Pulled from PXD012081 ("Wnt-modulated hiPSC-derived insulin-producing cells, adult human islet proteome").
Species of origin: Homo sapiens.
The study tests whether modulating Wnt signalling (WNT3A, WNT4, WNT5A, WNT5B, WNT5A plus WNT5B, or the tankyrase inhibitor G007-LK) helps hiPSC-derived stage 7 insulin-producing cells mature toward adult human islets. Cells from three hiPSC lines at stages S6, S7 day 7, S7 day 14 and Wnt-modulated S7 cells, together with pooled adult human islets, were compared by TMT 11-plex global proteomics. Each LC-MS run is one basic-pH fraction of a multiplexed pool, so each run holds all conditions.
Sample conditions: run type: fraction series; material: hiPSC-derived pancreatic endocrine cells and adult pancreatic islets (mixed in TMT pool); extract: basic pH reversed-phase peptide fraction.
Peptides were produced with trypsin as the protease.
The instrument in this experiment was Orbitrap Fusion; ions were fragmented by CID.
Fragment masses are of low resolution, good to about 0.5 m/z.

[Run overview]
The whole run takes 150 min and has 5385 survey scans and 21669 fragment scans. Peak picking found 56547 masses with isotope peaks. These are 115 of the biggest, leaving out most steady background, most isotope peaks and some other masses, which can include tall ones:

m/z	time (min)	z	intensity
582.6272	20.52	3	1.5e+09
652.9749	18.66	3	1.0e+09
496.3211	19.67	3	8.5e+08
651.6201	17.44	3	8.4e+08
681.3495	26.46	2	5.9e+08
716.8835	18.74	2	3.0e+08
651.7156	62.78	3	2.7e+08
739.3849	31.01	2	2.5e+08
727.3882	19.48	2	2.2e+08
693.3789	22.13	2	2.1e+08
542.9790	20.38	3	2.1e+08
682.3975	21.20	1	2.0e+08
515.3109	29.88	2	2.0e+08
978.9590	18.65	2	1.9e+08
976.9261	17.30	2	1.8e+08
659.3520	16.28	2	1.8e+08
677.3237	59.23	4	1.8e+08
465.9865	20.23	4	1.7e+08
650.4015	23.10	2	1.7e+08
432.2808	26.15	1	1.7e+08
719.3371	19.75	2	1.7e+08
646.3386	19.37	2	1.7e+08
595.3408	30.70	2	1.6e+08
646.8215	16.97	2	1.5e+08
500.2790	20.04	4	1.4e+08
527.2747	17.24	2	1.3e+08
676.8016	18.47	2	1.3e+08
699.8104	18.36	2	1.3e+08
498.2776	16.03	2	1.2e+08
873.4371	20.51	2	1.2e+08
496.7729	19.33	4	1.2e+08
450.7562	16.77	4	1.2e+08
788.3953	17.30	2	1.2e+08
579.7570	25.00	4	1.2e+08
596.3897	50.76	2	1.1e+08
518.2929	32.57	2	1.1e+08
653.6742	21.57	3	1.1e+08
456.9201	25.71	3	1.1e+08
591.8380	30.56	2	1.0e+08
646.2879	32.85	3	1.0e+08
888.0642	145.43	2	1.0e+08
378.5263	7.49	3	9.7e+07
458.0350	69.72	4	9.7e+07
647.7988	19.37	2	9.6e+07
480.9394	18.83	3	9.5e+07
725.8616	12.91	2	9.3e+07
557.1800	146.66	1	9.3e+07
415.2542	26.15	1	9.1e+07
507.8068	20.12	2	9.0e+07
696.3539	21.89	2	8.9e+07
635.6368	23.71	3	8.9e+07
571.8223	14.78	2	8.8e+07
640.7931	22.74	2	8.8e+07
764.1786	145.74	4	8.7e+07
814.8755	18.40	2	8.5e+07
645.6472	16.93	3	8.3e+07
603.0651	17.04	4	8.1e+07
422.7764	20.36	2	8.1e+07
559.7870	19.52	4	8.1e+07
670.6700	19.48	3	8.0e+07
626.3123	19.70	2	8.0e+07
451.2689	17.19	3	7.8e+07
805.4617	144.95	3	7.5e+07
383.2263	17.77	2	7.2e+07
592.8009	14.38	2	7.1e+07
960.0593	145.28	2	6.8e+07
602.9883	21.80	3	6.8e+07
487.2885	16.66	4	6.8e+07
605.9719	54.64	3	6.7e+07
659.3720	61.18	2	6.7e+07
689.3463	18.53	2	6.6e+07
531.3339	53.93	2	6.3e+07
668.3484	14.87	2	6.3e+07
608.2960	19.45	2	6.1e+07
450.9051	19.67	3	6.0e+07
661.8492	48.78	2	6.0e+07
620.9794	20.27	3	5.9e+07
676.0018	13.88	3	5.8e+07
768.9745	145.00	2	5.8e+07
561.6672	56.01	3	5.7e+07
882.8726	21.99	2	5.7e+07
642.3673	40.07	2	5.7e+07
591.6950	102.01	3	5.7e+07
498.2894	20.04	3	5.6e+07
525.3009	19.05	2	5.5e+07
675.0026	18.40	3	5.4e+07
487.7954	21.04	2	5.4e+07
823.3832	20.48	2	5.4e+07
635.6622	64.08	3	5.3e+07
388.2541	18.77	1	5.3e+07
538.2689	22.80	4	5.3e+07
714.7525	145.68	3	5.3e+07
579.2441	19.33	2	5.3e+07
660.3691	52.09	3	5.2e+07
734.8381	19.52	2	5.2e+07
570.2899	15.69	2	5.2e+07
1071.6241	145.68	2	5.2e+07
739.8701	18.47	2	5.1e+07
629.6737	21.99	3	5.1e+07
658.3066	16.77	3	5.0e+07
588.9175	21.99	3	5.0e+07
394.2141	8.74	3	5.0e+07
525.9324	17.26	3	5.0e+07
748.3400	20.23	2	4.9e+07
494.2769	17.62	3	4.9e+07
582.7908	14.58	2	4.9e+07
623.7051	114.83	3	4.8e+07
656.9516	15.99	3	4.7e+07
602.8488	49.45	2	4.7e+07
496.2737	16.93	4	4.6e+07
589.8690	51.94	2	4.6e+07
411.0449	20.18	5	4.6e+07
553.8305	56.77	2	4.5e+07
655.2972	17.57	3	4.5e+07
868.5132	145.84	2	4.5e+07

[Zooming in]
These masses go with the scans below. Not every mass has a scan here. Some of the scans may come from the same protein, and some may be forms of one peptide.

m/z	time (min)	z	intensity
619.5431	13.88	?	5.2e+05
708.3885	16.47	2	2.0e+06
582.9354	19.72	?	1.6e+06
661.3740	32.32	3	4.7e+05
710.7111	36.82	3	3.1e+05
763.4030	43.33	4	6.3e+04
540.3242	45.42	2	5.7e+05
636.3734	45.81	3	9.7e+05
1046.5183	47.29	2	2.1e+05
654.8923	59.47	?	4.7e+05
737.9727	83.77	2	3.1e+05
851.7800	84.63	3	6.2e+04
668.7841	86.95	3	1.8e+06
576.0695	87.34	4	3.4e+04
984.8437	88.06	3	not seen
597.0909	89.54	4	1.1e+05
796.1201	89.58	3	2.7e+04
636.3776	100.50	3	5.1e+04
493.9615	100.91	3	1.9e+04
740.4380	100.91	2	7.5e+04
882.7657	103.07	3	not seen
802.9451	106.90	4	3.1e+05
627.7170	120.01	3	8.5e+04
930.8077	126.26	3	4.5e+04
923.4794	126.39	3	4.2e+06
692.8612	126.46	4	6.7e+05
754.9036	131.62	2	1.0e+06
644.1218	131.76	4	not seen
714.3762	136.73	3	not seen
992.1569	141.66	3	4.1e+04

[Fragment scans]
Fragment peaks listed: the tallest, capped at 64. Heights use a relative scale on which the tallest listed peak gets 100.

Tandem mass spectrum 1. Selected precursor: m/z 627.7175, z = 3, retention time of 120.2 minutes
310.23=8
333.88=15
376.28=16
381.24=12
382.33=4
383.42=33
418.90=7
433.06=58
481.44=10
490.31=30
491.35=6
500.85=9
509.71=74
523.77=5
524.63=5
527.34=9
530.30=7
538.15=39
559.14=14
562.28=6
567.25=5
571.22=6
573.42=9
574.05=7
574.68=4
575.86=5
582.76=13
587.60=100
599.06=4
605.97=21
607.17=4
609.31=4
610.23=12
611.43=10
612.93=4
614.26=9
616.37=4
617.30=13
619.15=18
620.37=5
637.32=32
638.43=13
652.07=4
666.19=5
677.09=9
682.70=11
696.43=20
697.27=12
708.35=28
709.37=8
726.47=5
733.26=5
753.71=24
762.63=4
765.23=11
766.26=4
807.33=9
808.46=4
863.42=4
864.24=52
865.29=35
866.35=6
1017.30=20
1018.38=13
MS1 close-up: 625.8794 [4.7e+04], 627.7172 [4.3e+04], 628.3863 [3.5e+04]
Peptide: [TMT6plex]-AEHVVVPIVAFNK[TMT6plex], firm
From: MORC family CW-type zinc finger protein 3 (MORC3, Q14149)
Matched peaks: 333.88 b4^2; 376.28 y1; 383.42 b5^2; 433.06 b6^2; 481.44 b7^2; 490.31 y2; 491.35 y2 isotope; 509.71 y7^2; 538.15 b8^2; 559.14 y8^2; 567.25 b3; 587.60 b9^2; 637.32 y3; 638.43 y3 isotope; 666.19 b4; 696.43 b11^2; 708.35 y4; 709.37 y4 isotope; 726.47 y11^2; 753.71 b12^2; 765.23 b5; 766.26 b5 isotope; 807.33 y5; 808.46 y5 isotope; 864.24 b6; 865.29 b6 isotope

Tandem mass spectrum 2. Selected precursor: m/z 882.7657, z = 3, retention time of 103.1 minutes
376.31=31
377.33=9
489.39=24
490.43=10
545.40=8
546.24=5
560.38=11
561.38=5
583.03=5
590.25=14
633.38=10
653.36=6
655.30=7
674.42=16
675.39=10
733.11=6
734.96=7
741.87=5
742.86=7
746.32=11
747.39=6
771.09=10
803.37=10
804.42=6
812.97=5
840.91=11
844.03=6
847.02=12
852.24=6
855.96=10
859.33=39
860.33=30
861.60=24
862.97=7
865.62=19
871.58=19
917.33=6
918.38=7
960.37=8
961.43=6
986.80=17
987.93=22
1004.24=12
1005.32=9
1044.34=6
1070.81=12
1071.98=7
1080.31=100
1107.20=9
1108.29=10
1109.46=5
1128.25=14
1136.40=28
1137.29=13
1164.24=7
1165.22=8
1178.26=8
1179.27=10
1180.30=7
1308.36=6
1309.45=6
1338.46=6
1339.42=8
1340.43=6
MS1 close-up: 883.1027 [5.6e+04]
Peptide: [TMT6plex]-GMSQLITM[Oxidation]AC[Carbamidomethyl]GSC[Carbamidomethyl]SNENALK[TMT6plex], firm
From: 4-aminobutyrate aminotransferase, mitochondrial (ABAT, P80404)
Matched peaks: 376.31 y1; 377.33 y1 isotope; 489.39 y2; 490.43 y2 isotope; 560.38 y3; 561.38 y3 isotope; 583.03 y8^2; 633.38 b4; 674.42 y4; 734.96 y11^2; 741.87 b12^2; 746.32 b5; 747.39 b5 isotope; 803.37 y5; 804.42 y5 isotope; 812.97 b13-18^2; 844.03 y13^2; 859.33 b6; 865.62 b14^2; 917.33 y6; 960.37 b7; 986.80 b16^2; 1136.40 b19^2; 1338.46 b10

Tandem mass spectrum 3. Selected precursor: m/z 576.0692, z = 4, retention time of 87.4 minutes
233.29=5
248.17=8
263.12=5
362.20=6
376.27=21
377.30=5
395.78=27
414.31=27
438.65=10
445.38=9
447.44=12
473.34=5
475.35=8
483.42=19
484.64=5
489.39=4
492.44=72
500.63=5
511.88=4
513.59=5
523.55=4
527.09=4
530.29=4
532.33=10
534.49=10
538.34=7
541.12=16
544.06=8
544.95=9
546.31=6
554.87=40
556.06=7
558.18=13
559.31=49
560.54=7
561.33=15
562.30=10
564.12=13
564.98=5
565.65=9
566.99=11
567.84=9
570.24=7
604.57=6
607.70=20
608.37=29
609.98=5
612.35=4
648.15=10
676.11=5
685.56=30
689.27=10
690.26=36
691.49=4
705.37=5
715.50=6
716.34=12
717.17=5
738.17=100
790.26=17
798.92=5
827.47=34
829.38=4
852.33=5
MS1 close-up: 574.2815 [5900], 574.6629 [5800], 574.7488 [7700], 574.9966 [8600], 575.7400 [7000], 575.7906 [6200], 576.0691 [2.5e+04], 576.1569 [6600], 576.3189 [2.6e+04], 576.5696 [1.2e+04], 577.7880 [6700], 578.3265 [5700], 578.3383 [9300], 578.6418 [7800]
Peptide: not identified

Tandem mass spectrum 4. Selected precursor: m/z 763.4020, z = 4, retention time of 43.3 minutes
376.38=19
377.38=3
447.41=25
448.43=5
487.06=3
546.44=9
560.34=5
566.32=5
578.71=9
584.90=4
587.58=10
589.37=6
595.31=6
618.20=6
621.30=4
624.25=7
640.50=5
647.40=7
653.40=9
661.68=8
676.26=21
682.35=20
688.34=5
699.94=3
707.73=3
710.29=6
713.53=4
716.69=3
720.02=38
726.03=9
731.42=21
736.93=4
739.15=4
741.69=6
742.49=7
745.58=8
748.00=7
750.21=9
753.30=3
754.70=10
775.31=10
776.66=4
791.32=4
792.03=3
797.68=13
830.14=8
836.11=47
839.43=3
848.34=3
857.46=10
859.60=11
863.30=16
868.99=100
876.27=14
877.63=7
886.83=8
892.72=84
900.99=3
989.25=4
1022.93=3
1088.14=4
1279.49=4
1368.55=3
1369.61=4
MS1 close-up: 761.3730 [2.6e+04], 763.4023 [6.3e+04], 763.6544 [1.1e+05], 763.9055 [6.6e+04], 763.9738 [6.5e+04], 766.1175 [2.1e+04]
Peptide: [TMT6plex]-GVHIHQAGGSPPASSTSSSSLTNDVAK[TMT6plex], good
From: Regulatory-associated protein of mTOR (RPTOR, Q8N122)
Matched peaks: 376.38 y1; 377.38 y1 isotope; 447.41 y2; 448.43 y2 isotope; 546.44 y3; 587.58 b10^2; 661.68 y4; 720.02 b13^2; 726.03 b21^3; 754.70 b14-18^2 or y13-18^2; 775.31 y5; 836.11 b24^3; 857.46 b16^2; 859.60 y6-17; 868.99 b25^3; 876.27 y6; 900.99 b17^2; 1088.14 b21^2

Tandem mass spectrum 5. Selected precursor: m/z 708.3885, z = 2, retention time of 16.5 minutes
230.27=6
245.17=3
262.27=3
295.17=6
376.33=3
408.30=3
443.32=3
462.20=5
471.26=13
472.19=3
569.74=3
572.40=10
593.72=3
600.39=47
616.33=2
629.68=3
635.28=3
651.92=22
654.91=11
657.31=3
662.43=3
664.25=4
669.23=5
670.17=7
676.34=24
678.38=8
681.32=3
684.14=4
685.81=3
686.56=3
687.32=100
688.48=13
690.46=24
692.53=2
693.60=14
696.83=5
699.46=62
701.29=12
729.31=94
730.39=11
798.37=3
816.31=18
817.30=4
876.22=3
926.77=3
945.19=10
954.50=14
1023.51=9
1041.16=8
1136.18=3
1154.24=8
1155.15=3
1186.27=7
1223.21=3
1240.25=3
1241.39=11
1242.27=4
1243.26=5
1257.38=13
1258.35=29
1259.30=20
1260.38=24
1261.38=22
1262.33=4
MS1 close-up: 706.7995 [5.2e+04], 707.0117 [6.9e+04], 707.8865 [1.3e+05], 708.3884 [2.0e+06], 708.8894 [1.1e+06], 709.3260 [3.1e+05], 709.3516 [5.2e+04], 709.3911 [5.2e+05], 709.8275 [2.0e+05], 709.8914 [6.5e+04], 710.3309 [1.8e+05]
Peptide: [Acetyl]-AK[TMT6plex]EEPQSISR, firm
From: Lipid droplet assembly factor 1 (LDAF1, Q96B96)
Matched peaks: 245.17 y2-17; 443.32 a2; 462.20 y4; 471.26 b2; 472.19 b2 isotope; 572.40 a3; 600.39 b3; 651.92 y9^2; 669.23 y6-18; 670.17 y6-17; 687.32 y6; 688.48 y6 isotope; 699.46 p-18^2; 701.29 a4; 729.31 b4; 730.39 b4 isotope; 816.31 y7; 817.30 y7 isotope; 945.19 y8; 954.50 b6; 1023.51 b7-18; 1241.39 b9; 1242.27 b9 isotope

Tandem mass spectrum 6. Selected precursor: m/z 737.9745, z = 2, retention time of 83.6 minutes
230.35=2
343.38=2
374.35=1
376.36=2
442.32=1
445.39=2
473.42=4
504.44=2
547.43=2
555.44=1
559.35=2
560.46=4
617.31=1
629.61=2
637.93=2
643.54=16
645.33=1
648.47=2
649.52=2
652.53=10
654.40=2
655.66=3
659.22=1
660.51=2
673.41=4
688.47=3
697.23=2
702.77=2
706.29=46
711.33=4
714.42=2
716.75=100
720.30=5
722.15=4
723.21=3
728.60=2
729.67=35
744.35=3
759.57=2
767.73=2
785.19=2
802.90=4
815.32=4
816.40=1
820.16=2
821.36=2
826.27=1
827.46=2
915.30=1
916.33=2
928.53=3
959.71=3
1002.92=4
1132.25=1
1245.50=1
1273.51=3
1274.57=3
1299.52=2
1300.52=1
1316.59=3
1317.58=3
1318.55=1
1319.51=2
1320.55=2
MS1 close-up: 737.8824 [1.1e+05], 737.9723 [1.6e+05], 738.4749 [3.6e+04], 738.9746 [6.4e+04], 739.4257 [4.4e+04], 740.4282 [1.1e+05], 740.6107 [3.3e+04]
Peptide: [TMT6plex]-LGFPSALALK[TMT6plex], good
From: Polycystin-1-like protein 3 (PKD1L3, Q7Z443)
Matched peaks: 376.36 y1; 547.43 b3; 560.46 y3; 673.41 y4; 744.35 y5; 928.53 y7

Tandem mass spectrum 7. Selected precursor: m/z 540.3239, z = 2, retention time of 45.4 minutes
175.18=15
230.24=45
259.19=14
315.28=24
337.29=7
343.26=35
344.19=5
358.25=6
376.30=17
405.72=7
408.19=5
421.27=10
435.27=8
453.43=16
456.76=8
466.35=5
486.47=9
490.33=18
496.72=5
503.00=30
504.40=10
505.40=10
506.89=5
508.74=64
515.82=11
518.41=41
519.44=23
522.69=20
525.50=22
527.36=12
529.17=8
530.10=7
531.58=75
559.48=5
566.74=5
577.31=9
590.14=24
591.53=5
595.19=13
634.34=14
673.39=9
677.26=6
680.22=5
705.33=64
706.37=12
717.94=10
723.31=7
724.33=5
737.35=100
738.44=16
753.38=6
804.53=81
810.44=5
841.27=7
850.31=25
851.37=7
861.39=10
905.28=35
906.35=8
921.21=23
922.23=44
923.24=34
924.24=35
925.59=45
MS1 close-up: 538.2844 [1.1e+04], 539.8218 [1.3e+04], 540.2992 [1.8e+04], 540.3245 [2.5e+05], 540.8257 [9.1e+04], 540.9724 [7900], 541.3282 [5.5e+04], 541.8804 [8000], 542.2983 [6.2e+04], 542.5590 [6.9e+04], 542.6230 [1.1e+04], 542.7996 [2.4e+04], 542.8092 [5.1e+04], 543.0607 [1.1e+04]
Peptide: [TMT6plex]-IFSGAVTR, firm
From: Serine/threonine-protein phosphatase 2A regulatory subunit B'' subunit alpha (PPP2R3A, Q06190) (or a close relative)
Matched peaks: 175.18 y1; 315.28 a1; 343.26 b1; 358.25 y3-17; 490.33 b2; 503.00 y5; 531.58 p-18^2; 559.48 b3-18; 577.31 b3; 590.14 y6; 634.34 b4; 705.33 b5; 706.37 b5 isotope; 737.35 y7; 738.44 y7 isotope; 804.53 b6; 905.28 b7; 906.35 b7 isotope

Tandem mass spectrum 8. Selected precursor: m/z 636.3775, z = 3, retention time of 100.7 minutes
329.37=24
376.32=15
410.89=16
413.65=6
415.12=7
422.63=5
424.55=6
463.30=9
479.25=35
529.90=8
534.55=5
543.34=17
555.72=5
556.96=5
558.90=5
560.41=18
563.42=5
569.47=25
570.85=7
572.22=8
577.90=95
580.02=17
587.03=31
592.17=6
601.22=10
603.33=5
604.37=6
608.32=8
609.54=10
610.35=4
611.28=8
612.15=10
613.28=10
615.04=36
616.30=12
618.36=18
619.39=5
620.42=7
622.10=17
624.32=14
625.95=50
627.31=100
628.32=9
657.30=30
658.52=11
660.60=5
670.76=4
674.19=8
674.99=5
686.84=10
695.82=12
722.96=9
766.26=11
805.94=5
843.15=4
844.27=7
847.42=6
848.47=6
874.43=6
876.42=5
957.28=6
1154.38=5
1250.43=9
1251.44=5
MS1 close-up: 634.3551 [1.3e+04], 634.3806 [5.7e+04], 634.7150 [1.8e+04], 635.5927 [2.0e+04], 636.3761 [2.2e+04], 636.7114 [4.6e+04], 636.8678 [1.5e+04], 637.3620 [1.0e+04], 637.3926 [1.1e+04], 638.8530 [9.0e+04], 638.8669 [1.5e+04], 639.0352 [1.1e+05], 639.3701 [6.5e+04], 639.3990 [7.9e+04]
Peptide: [TMT6plex]-GRYVDGLFLPPSK[TMT6plex], firm
From: Zinc finger CCCH domain-containing protein 11A (ZC3H11A, O75152) (or a close relative)
Matched peaks: 329.37 y4^2; 376.32 y1; 410.89 b5^2; 463.30 y2; 543.34 y3-17; 560.41 y3; 569.47 b8^2; 625.95 b9^2; 657.30 y4; 722.96 b11^2; 766.26 b12^2

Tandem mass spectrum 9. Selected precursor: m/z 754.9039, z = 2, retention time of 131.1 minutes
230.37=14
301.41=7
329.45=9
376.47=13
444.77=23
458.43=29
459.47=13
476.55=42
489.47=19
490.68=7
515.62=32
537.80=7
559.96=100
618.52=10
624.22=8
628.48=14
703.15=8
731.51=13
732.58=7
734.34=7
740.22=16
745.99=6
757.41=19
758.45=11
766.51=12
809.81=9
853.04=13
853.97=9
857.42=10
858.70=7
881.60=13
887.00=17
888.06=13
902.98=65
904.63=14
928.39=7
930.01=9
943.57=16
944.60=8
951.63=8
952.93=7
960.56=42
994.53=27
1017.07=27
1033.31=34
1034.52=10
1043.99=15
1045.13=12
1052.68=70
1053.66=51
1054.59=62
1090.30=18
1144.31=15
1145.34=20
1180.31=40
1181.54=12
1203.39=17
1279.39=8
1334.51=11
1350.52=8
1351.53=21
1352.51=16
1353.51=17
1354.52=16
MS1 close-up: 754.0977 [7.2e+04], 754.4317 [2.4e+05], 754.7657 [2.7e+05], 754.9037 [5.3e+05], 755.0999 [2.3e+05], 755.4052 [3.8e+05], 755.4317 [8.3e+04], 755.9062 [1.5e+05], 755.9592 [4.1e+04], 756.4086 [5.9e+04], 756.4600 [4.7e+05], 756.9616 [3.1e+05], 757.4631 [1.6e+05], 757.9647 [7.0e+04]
Peptide: [TMT6plex]-VGEIEFEGLMR, firm
From: Gamma-adducin (ADD3, Q9UEY8)
Matched peaks: 628.48 b4; 734.34 y6-18; 745.99 p-18^2; 757.41 b5; 758.45 b5 isotope; 994.53 y8; 1033.31 b7; 1090.30 b8; 1180.31 y10; 1203.39 b9; 1334.51 b10

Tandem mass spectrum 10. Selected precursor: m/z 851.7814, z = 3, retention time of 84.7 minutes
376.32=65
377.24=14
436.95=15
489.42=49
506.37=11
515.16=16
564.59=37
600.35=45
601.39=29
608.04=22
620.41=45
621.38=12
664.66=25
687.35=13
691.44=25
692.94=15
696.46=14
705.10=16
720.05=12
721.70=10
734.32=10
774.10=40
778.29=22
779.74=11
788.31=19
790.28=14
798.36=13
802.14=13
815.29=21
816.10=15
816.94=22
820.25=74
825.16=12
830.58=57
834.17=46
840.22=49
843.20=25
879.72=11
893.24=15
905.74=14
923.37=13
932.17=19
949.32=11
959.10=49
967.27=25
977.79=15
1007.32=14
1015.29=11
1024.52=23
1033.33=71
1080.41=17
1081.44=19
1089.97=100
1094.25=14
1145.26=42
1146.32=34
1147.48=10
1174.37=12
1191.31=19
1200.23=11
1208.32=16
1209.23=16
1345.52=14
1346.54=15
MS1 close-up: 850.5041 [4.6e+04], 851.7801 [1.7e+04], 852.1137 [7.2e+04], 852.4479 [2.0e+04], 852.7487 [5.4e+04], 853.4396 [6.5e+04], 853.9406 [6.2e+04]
Peptide: [TMT6plex]-SSPVSQGSSVSLNSNDSAMLK[TMT6plex], firm
From: Signal-induced proliferation-associated 1-like protein 1 (SIPA1L1, O43166)
Matched peaks: 376.32 y1; 377.24 y1 isotope; 489.42 y2; 564.59 b10-18^2; 600.35 b4; 608.04 b11-18^2; 620.41 y3; 621.38 y3 isotope; 687.35 b5; 691.44 y4; 705.10 y11^2; 774.10 b14^2; 778.29 y5; 798.36 b6-17 or y13^2; 815.29 b6; 932.17 b17^2; 977.79 y17^2; 1033.33 b19^2; 1089.97 b20^2; 1345.52 b12

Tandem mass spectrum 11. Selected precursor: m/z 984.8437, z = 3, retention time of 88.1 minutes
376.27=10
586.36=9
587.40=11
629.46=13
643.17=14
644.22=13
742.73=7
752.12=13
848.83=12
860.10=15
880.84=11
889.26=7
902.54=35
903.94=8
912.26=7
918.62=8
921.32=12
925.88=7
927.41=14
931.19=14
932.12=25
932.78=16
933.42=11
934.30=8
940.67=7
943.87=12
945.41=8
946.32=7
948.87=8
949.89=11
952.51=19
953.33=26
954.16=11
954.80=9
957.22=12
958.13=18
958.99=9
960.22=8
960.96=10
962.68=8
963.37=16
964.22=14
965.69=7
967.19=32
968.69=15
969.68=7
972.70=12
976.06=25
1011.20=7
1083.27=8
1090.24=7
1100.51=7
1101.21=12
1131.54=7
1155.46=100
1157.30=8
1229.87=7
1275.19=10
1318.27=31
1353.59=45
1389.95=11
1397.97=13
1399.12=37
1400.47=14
Peptide: none found

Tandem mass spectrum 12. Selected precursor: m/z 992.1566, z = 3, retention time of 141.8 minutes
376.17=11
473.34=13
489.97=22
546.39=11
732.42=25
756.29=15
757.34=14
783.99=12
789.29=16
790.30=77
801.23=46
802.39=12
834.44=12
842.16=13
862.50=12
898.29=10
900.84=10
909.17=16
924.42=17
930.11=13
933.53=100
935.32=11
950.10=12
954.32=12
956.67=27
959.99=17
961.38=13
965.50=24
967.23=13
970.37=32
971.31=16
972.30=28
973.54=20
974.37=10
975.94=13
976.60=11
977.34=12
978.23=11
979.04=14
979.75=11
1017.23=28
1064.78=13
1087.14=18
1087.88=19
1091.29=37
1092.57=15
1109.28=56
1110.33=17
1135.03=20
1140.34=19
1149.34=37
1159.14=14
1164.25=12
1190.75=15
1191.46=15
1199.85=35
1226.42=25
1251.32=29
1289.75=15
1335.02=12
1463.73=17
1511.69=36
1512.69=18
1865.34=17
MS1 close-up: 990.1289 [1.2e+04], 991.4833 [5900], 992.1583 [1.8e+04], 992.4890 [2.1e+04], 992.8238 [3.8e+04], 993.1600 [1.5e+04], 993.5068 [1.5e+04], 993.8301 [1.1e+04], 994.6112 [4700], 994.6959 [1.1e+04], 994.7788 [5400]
Peptide: [TMT6plex]-N[Deamidated]HNSLLSLPQEPYSFSEPAQQAMR, tentative; [TMT6plex]-NHN[Deamidated]SLLSLPQEPYSFSEPAQQAMR, speculative
Positional isomers that this scan does not fully resolve.
From: Lysosomal alpha-glucosidase (GAA, P10253)
Matched peaks (top candidate): 732.42 b11^2; 756.29 y13^2; 801.23 y7; 802.39 y7 isotope; 862.50 b13^2; 909.17 b6; 924.42 y16-18^2; 930.11 y8; 933.53 y16^2; 970.37 b15-18^2; 979.75 b15^2; 1017.23 y9; 1087.88 b17^2; 1091.29 b8-18; 1109.28 b8; 1110.33 b8 isotope; 1164.25 y10; 1226.42 b20-18^2; 1251.32 y11; 1335.02 b22^2; 1463.73 b11; 1511.69 y13; 1512.69 y13 isotope

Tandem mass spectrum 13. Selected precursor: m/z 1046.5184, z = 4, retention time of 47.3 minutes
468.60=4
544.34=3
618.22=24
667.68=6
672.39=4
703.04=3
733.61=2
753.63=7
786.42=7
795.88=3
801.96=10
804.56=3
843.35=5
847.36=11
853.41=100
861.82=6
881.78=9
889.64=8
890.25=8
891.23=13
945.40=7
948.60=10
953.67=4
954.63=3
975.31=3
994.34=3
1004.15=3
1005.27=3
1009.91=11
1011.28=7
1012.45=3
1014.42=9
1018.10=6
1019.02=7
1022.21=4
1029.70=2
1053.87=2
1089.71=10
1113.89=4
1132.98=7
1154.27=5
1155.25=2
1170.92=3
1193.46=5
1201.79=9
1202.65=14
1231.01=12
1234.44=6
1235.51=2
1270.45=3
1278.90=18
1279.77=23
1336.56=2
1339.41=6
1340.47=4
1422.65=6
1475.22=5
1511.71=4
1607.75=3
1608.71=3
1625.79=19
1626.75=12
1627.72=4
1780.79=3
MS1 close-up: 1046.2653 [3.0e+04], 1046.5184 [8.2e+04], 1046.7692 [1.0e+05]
Peptide: [TMT6plex]-NAEQNGPVDGQGDNPGPQAAEQGTDTAVPSDSDK[TMT6plex]K[TMT6plex] at M+1, tentative; [TMT6plex]-NAEQNGPVDGQGDN[Deamidated]PGPQAAEQGTDTAVPSDSDK[TMT6plex]K[TMT6plex], speculative; [TMT6plex]-NAEQNGPVDGQGDNPGPQAAEQ[Deamidated]GTDTAVPSDSDK[TMT6plex]K[TMT6plex], speculative; [TMT6plex]-NAEQNGPVDGQGDNPGPQ[Deamidated]AAEQGTDTAVPSDSDK[TMT6plex]K[TMT6plex], speculative
The 1 Da shift has two readings: isotope or deamidation.
From: Heat shock 70 kDa protein 4 (HSPA4, P34932)
Matched peaks (top candidate): 544.34 b3; 618.22 y7^2; 672.39 b4; 703.04 y9^2; 733.61 y2; 753.63 y10^2; 786.42 b5; 801.96 y19^3; 843.35 b6; 847.36 y21-18^3; 853.41 y21^3; 890.25 y13^2; 891.23 y22^3; 948.60 y24^3; 1089.71 y17^2; 1231.01 b23^2 or y20^2; 1278.90 y21^2; 1511.71 b13; 1607.75 b14-18; 1608.71 b14-17; 1625.79 b14; 1626.75 b14 isotope

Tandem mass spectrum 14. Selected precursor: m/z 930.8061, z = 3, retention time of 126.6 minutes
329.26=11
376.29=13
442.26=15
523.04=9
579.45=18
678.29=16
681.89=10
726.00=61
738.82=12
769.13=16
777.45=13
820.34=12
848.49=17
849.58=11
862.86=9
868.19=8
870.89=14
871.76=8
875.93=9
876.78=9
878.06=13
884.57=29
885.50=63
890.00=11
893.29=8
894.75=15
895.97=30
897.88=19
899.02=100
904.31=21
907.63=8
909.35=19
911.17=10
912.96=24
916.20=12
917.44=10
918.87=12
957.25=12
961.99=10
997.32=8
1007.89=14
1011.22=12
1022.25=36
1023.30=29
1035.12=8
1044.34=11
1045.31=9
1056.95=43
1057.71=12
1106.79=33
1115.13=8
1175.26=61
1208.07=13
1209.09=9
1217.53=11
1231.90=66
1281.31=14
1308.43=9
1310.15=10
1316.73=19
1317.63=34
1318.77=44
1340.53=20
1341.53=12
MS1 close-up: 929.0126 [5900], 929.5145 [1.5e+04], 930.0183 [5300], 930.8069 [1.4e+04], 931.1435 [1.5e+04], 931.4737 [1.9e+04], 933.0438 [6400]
Peptide: unassigned

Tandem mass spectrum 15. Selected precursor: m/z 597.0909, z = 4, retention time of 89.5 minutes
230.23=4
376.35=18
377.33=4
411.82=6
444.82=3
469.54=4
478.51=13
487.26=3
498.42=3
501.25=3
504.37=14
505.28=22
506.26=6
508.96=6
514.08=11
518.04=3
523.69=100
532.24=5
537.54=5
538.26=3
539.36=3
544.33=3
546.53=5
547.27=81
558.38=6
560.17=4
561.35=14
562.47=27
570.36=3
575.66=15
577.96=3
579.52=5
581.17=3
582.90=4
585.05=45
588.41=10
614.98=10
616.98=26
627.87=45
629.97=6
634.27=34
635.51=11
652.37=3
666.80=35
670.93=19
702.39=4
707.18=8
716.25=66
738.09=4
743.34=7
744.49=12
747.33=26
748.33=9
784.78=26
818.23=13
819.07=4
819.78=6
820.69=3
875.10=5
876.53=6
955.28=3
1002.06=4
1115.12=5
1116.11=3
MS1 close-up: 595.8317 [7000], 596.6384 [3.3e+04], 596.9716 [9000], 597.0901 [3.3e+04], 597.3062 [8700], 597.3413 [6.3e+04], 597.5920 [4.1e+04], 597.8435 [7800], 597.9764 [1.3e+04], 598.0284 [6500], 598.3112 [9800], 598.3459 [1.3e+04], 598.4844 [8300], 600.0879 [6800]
Peptide: [TMT6plex]-LC[Carbamidomethyl]EQDK[TMT6plex]VVHALEEK[TMT6plex], firm
From: Pleckstrin homology domain-containing family A member 5 (PLEKHA5, Q9HAU0)
Matched peaks: 376.35 y1; 377.33 y1 isotope; 478.51 y6^2; 487.26 y2-18; 504.37 y9^3; 505.28 y2; 506.26 y2 isotope; 523.69 b9^3; 547.27 b10^3; 585.05 b11^3 or y11^3; 616.98 b6^2; 627.87 b12^3; 634.27 y3; 666.80 b7^2; 670.93 b13^3; 716.25 b8^2; 743.34 b4-17; 747.33 y4; 748.33 y4 isotope; 784.78 b9^2; 819.78 b10^2; 876.53 b11^2

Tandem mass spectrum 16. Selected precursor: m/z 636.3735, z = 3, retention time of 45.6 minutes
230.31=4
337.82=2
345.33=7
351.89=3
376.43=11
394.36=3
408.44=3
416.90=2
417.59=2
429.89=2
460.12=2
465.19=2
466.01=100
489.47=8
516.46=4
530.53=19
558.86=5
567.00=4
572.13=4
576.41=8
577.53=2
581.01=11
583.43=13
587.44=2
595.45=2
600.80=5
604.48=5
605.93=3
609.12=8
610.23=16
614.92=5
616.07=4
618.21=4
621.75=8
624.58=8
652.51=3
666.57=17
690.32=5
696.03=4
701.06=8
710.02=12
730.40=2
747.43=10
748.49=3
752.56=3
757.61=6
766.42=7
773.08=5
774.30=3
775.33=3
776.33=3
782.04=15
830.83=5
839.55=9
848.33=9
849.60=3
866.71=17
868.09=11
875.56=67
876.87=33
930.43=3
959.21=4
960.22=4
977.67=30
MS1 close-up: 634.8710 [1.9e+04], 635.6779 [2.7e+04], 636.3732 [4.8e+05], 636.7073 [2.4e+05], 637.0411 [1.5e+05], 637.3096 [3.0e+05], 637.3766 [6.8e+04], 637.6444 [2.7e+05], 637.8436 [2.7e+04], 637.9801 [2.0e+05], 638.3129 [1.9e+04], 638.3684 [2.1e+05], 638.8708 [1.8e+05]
Peptide: [TMT6plex]-DK[TMT6plex]LDETGNSLK[TMT6plex], firm
From: DNA topoisomerase 2-alpha (TOP2A, P11388)
Matched peaks: 345.33 b1; 376.43 y1; 466.01 b4^2; 489.47 y2; 530.53 b5^2; 576.41 y3; 577.53 y3 isotope; 581.01 b6^2; 666.57 b8^2; 710.02 b9^2; 747.43 y5; 748.49 y5 isotope; 782.04 y10^2; 977.67 y7

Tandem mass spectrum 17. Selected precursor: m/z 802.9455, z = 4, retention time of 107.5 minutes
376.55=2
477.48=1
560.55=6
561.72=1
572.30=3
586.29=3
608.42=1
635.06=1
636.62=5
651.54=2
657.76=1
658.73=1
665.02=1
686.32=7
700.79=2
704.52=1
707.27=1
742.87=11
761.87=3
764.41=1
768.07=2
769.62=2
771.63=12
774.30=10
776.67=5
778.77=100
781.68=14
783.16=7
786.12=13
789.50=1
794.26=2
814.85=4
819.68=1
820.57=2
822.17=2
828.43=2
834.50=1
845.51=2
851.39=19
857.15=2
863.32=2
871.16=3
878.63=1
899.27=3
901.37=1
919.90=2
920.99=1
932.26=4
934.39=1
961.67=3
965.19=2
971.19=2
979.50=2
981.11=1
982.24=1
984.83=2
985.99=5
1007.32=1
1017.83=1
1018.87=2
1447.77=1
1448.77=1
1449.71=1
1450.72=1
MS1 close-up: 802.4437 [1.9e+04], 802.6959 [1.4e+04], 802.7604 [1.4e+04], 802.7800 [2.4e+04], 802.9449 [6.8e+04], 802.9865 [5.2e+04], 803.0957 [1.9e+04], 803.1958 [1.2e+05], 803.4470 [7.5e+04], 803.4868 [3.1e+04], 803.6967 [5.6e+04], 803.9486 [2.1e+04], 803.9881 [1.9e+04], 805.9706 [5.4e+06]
Peptide: [TMT6plex]-SPEK[TMT6plex]IEEVLSPEGSPSK[TMT6plex]S[Phospho]PSK[TMT6plex], fair; [TMT6plex]-SPEK[TMT6plex]IEEVLSPEGSPS[Phospho]K[TMT6plex]SPSK[TMT6plex], speculative; [TMT6plex]-SPEK[TMT6plex]IEEVLSPEGS[Phospho]PSK[TMT6plex]SPSK[TMT6plex], speculative
Positional isomers that this scan does not fully resolve.
From: Gamma-adducin (ADD3, Q9UEY8)
Matched peaks (top candidate): 560.55 y3; 561.72 y3 isotope; 636.62 b7^2; 742.87 b9^2; 771.63 y10^2; 778.77 p-98^4; 786.12 b10^2; 851.39 b18-98^3; 863.32 y12^2; 871.16 y13-98^2; 899.27 b12^2; 919.90 y13^2; 965.19 y20^3; 971.19 b14^2

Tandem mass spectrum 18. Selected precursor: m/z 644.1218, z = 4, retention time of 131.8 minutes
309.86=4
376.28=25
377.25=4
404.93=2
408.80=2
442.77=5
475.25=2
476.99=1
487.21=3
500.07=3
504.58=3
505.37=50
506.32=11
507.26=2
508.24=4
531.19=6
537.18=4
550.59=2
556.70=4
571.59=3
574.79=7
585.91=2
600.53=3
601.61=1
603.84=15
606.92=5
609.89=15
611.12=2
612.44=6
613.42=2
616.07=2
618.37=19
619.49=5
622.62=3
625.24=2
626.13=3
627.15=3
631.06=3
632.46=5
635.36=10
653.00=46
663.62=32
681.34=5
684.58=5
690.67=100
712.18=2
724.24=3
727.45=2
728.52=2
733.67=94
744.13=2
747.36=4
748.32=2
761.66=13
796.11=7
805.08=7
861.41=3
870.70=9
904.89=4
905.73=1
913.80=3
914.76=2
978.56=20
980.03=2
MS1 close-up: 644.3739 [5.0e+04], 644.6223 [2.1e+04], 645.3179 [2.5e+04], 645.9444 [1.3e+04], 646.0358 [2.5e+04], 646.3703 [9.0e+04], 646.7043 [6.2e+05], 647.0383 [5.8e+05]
Peptide: [TMT6plex]-LK[TMT6plex]DHM[Oxidation]LIPVSMSELEK[TMT6plex], firm
From: N(G),N(G)-dimethylarginine dimethylaminohydrolase 1 (DDAH1, O94760)
Matched peaks: 376.28 y1; 377.25 y1 isotope; 505.37 y2; 506.32 y2 isotope; 603.84 b12-18^3; 609.89 b12^3; 618.37 y3; 619.49 y3 isotope; 653.00 b13^3; 663.62 b7^2; 681.34 y10^2; 690.67 b14^3; 712.18 b8^2; 733.67 b15^3; 747.36 y4; 748.32 y4 isotope; 761.66 b9^2; 805.08 b10^2; 870.70 b11^2; 978.56 b13^2

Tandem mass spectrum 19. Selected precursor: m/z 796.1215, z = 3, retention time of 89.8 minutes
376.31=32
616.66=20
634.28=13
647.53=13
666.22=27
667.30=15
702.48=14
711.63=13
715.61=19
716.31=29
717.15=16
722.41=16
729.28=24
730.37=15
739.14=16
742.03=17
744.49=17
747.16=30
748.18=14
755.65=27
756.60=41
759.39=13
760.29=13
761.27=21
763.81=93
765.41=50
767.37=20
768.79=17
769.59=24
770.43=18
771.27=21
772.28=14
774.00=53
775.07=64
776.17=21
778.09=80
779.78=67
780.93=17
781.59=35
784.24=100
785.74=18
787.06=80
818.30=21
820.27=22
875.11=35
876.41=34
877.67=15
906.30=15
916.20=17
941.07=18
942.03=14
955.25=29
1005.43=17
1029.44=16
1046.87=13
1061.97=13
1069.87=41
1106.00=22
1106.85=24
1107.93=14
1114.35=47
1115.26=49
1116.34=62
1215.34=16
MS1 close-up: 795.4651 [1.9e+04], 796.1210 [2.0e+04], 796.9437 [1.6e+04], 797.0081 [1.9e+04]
Peptide: [TMT6plex]-LC[Carbamidomethyl]EQDK[TMT6plex]VVHALEEK[TMT6plex] at M+1, firm
From: Pleckstrin homology domain-containing family A member 5 (PLEKHA5, Q9HAU0)
Matched peaks: 376.31 y1; 616.66 b6^2; 634.28 y3; 666.22 b7^2; 715.61 b8^2; 729.28 y4-18; 747.16 y4; 748.18 y4 isotope; 755.65 y9^2; 784.24 b9^2; 818.30 y5; 875.11 b5; 876.41 b11^2; 877.67 y11^2; 941.07 b12^2; 955.25 y6; 1005.43 b13^2; 1215.34 b6-17

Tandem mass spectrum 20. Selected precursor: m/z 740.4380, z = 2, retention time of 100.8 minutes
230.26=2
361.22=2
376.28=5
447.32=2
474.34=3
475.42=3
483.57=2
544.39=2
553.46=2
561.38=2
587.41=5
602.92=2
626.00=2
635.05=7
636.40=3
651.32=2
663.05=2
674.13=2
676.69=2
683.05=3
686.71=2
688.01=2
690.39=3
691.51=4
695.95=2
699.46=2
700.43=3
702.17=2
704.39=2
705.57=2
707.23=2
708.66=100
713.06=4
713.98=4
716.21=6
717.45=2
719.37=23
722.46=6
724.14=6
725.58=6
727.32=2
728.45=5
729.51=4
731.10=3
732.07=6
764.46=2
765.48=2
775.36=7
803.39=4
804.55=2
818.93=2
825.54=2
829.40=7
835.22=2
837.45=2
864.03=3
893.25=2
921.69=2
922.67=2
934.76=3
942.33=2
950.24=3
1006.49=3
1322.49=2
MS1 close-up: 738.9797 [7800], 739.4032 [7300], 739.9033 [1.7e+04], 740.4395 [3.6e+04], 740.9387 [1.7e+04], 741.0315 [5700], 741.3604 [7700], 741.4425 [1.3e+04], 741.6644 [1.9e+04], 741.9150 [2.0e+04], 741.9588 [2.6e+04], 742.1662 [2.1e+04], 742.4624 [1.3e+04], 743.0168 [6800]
Peptide: [TMT6plex]-MILEIM[Oxidation]QK[TMT6plex], good
From: Insulin-like growth factor 2 mRNA-binding protein 2 (IGF2BP2, Q9Y6M1)
Matched peaks: 361.22 b1; 376.28 y1; 474.34 b2; 587.41 b3; 651.32 y3; 764.46 y4; 829.40 b5; 1006.49 y6

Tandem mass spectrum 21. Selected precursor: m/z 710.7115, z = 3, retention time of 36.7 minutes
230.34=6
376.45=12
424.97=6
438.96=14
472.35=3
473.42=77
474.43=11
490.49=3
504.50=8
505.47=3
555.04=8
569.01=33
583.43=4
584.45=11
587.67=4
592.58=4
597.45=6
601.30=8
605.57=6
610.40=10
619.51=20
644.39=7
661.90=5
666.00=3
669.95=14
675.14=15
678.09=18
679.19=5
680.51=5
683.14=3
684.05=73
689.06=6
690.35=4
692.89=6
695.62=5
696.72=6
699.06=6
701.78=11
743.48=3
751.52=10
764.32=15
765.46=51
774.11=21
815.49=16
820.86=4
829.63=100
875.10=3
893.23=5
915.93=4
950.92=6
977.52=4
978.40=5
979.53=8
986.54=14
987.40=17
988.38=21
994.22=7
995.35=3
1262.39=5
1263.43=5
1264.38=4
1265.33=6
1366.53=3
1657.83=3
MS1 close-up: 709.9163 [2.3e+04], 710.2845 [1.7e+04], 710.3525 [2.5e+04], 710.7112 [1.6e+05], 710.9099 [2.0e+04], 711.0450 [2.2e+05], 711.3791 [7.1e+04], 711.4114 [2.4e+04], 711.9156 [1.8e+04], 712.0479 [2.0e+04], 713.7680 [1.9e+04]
Peptide: [TMT6plex]-K[TMT6plex]C[Carbamidomethyl]EMETEYQPK[TMT6plex], firm
From: PPP2R1A-PPP2R2A-interacting phosphatase regulator 1 (PABIR1, Q96E09)
Matched peaks: 376.45 y1; 438.96 b3^2 or y5-17^2; 473.42 y2; 474.43 y2 isotope; 504.50 b4^2; 569.01 b5^2; 583.43 y3-18; 584.45 y3-17; 601.30 y3; 610.40 b6-18^2; 619.51 b6^2; 675.14 b7-18^2; 684.05 b7^2; 764.32 y4; 765.46 b8^2; 829.63 b9^2; 977.52 y6-17; 979.53 a4; 1657.83 b9

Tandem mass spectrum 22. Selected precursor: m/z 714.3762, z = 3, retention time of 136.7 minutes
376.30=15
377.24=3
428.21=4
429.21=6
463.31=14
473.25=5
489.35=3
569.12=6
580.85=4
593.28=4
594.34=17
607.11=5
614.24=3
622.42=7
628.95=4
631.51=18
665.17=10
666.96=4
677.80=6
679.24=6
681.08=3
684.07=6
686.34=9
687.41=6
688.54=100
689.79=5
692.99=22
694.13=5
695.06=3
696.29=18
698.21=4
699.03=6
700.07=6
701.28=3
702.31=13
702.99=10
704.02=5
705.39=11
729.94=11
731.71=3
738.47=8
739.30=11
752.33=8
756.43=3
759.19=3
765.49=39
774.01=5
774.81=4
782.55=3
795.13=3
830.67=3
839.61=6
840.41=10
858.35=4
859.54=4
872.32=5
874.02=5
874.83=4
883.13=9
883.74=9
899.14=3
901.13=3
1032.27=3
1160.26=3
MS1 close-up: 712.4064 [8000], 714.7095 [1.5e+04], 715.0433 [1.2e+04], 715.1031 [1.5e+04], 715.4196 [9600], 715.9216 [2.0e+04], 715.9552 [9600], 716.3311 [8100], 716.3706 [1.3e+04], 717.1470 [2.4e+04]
Peptide: [TMT6plex]-LWTELC[Carbamidomethyl]QTQSAMSK[TMT6plex], good
From: Ubiquitin carboxyl-terminal hydrolase 34 (USP34, Q70CQ2)
Matched peaks: 376.30 y1; 377.24 y1 isotope; 463.31 y2; 580.85 b7^2; 594.34 y3; 631.51 b8^2; 686.34 b9-18^2; 729.94 b10-18^2; 739.30 b10^2; 752.33 y5; 756.43 y11^2; 765.49 b11-18^2; 883.74 b13^2

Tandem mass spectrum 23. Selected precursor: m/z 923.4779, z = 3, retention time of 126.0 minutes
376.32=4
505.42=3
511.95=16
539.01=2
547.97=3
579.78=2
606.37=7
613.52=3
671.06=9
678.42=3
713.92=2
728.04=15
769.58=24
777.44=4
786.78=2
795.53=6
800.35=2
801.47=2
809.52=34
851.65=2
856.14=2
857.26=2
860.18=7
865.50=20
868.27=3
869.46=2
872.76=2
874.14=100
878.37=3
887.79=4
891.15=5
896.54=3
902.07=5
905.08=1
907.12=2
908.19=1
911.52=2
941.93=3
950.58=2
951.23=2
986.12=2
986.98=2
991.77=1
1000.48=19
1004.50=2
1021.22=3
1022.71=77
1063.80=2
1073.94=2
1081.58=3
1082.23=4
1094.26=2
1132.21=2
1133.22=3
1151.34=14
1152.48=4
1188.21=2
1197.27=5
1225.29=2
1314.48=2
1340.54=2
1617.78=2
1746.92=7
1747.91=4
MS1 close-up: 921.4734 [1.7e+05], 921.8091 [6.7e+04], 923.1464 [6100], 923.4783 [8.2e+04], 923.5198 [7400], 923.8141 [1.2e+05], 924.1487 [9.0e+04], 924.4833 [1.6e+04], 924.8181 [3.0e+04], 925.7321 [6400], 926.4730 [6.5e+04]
Peptide: [TMT6plex]-VIHVVTSEMDNYEPGVYTEK[TMT6plex], firm
From: Catenin alpha-1 (CTNNA1, P35221)
Matched peaks: 376.32 y1; 505.42 y2; 511.95 y7^2; 547.97 b8^2; 606.37 y3; 613.52 b9^2; 671.06 b10^2; 678.42 b4; 728.04 b11^2; 769.58 y4; 777.44 b5; 809.52 b12^2; 874.14 b13^2; 951.23 b15^2; 1000.48 b16^2; 1004.50 y7-18; 1022.71 y7; 1082.23 b17^2; 1151.34 y8; 1152.48 y8 isotope; 1188.21 b19-18^2; 1197.27 b19^2; 1617.78 b12; 1746.92 b13; 1747.91 b13 isotope

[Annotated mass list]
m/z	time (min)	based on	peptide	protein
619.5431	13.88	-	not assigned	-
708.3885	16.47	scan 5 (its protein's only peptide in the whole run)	[Acetyl]-AK[TMT6plex]EEPQSISR	LDAF1 (rests on one peptide)
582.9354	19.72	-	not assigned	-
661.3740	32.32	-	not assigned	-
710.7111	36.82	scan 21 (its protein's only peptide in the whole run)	[TMT6plex]-K[TMT6plex]C[Carbamidomethyl]EMETEYQPK[TMT6plex]	PABIR1 (rests on one peptide)
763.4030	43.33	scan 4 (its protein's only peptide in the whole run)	[TMT6plex]-GVHIHQAGGSPPASSTSSSSLTNDVAK[TMT6plex]	RPTOR (rests on one peptide)
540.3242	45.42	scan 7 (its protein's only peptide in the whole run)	[TMT6plex]-IFSGAVTR	PPP2R3A (or a close relative) (rests on one peptide)
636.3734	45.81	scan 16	[TMT6plex]-DK[TMT6plex]LDETGNSLK[TMT6plex]	TOP2A
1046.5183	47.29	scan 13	[TMT6plex]-NAEQNGPVDGQGDNPGPQAAEQGTDTAVPSDSDK[TMT6plex]K[TMT6plex] at M+1 (uncertain)	HSPA4
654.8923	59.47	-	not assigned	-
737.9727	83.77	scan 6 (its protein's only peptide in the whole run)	[TMT6plex]-LGFPSALALK[TMT6plex]	PKD1L3 (rests on one peptide)
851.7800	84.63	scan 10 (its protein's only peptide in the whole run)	[TMT6plex]-SSPVSQGSSVSLNSNDSAMLK[TMT6plex]	SIPA1L1 (rests on one peptide)
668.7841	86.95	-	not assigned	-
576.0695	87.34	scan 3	not assigned	-
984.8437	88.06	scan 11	not assigned	-
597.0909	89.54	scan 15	[TMT6plex]-LC[Carbamidomethyl]EQDK[TMT6plex]VVHALEEK[TMT6plex]	PLEKHA5
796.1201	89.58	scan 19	[TMT6plex]-LC[Carbamidomethyl]EQDK[TMT6plex]VVHALEEK[TMT6plex] at M+1	PLEKHA5
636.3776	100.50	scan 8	[TMT6plex]-GRYVDGLFLPPSK[TMT6plex]	ZC3H11A (or a close relative)
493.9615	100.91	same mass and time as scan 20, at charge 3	[TMT6plex]-MILEIM[Oxidation]QK[TMT6plex]	IGF2BP2
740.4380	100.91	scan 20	[TMT6plex]-MILEIM[Oxidation]QK[TMT6plex]	IGF2BP2
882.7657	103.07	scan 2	[TMT6plex]-GMSQLITM[Oxidation]AC[Carbamidomethyl]GSC[Carbamidomethyl]SNENALK[TMT6plex]	ABAT
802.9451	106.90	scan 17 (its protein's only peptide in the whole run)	[TMT6plex]-SPEK[TMT6plex]IEEVLSPEGSPSK[TMT6plex]S[Phospho]PSK[TMT6plex] (site uncertain)	ADD3 (rests on one peptide)
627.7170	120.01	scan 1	[TMT6plex]-AEHVVVPIVAFNK[TMT6plex]	MORC3
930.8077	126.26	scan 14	not assigned	-
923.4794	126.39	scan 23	[TMT6plex]-VIHVVTSEMDNYEPGVYTEK[TMT6plex]	CTNNA1
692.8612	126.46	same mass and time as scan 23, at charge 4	[TMT6plex]-VIHVVTSEMDNYEPGVYTEK[TMT6plex]	CTNNA1
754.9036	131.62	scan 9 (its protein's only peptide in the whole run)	[TMT6plex]-VGEIEFEGLMR	ADD3 (rests on one peptide)
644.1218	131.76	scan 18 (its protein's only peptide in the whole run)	[TMT6plex]-LK[TMT6plex]DHM[Oxidation]LIPVSMSELEK[TMT6plex]	DDAH1 (rests on one peptide)
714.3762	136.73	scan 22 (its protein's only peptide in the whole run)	[TMT6plex]-LWTELC[Carbamidomethyl]QTQSAMSK[TMT6plex]	USP34 (rests on one peptide)
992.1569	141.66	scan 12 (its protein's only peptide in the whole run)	[TMT6plex]-N[Deamidated]HNSLLSLPQEPYSFSEPAQQAMR (site uncertain)	GAA (rests on one peptide)

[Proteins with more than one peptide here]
- Scans 9 and 17: 2 peptides of Gamma-adducin (ADD3, Q9UEY8). These scans cover residues 366-376 and 664-684 of its 706 residues.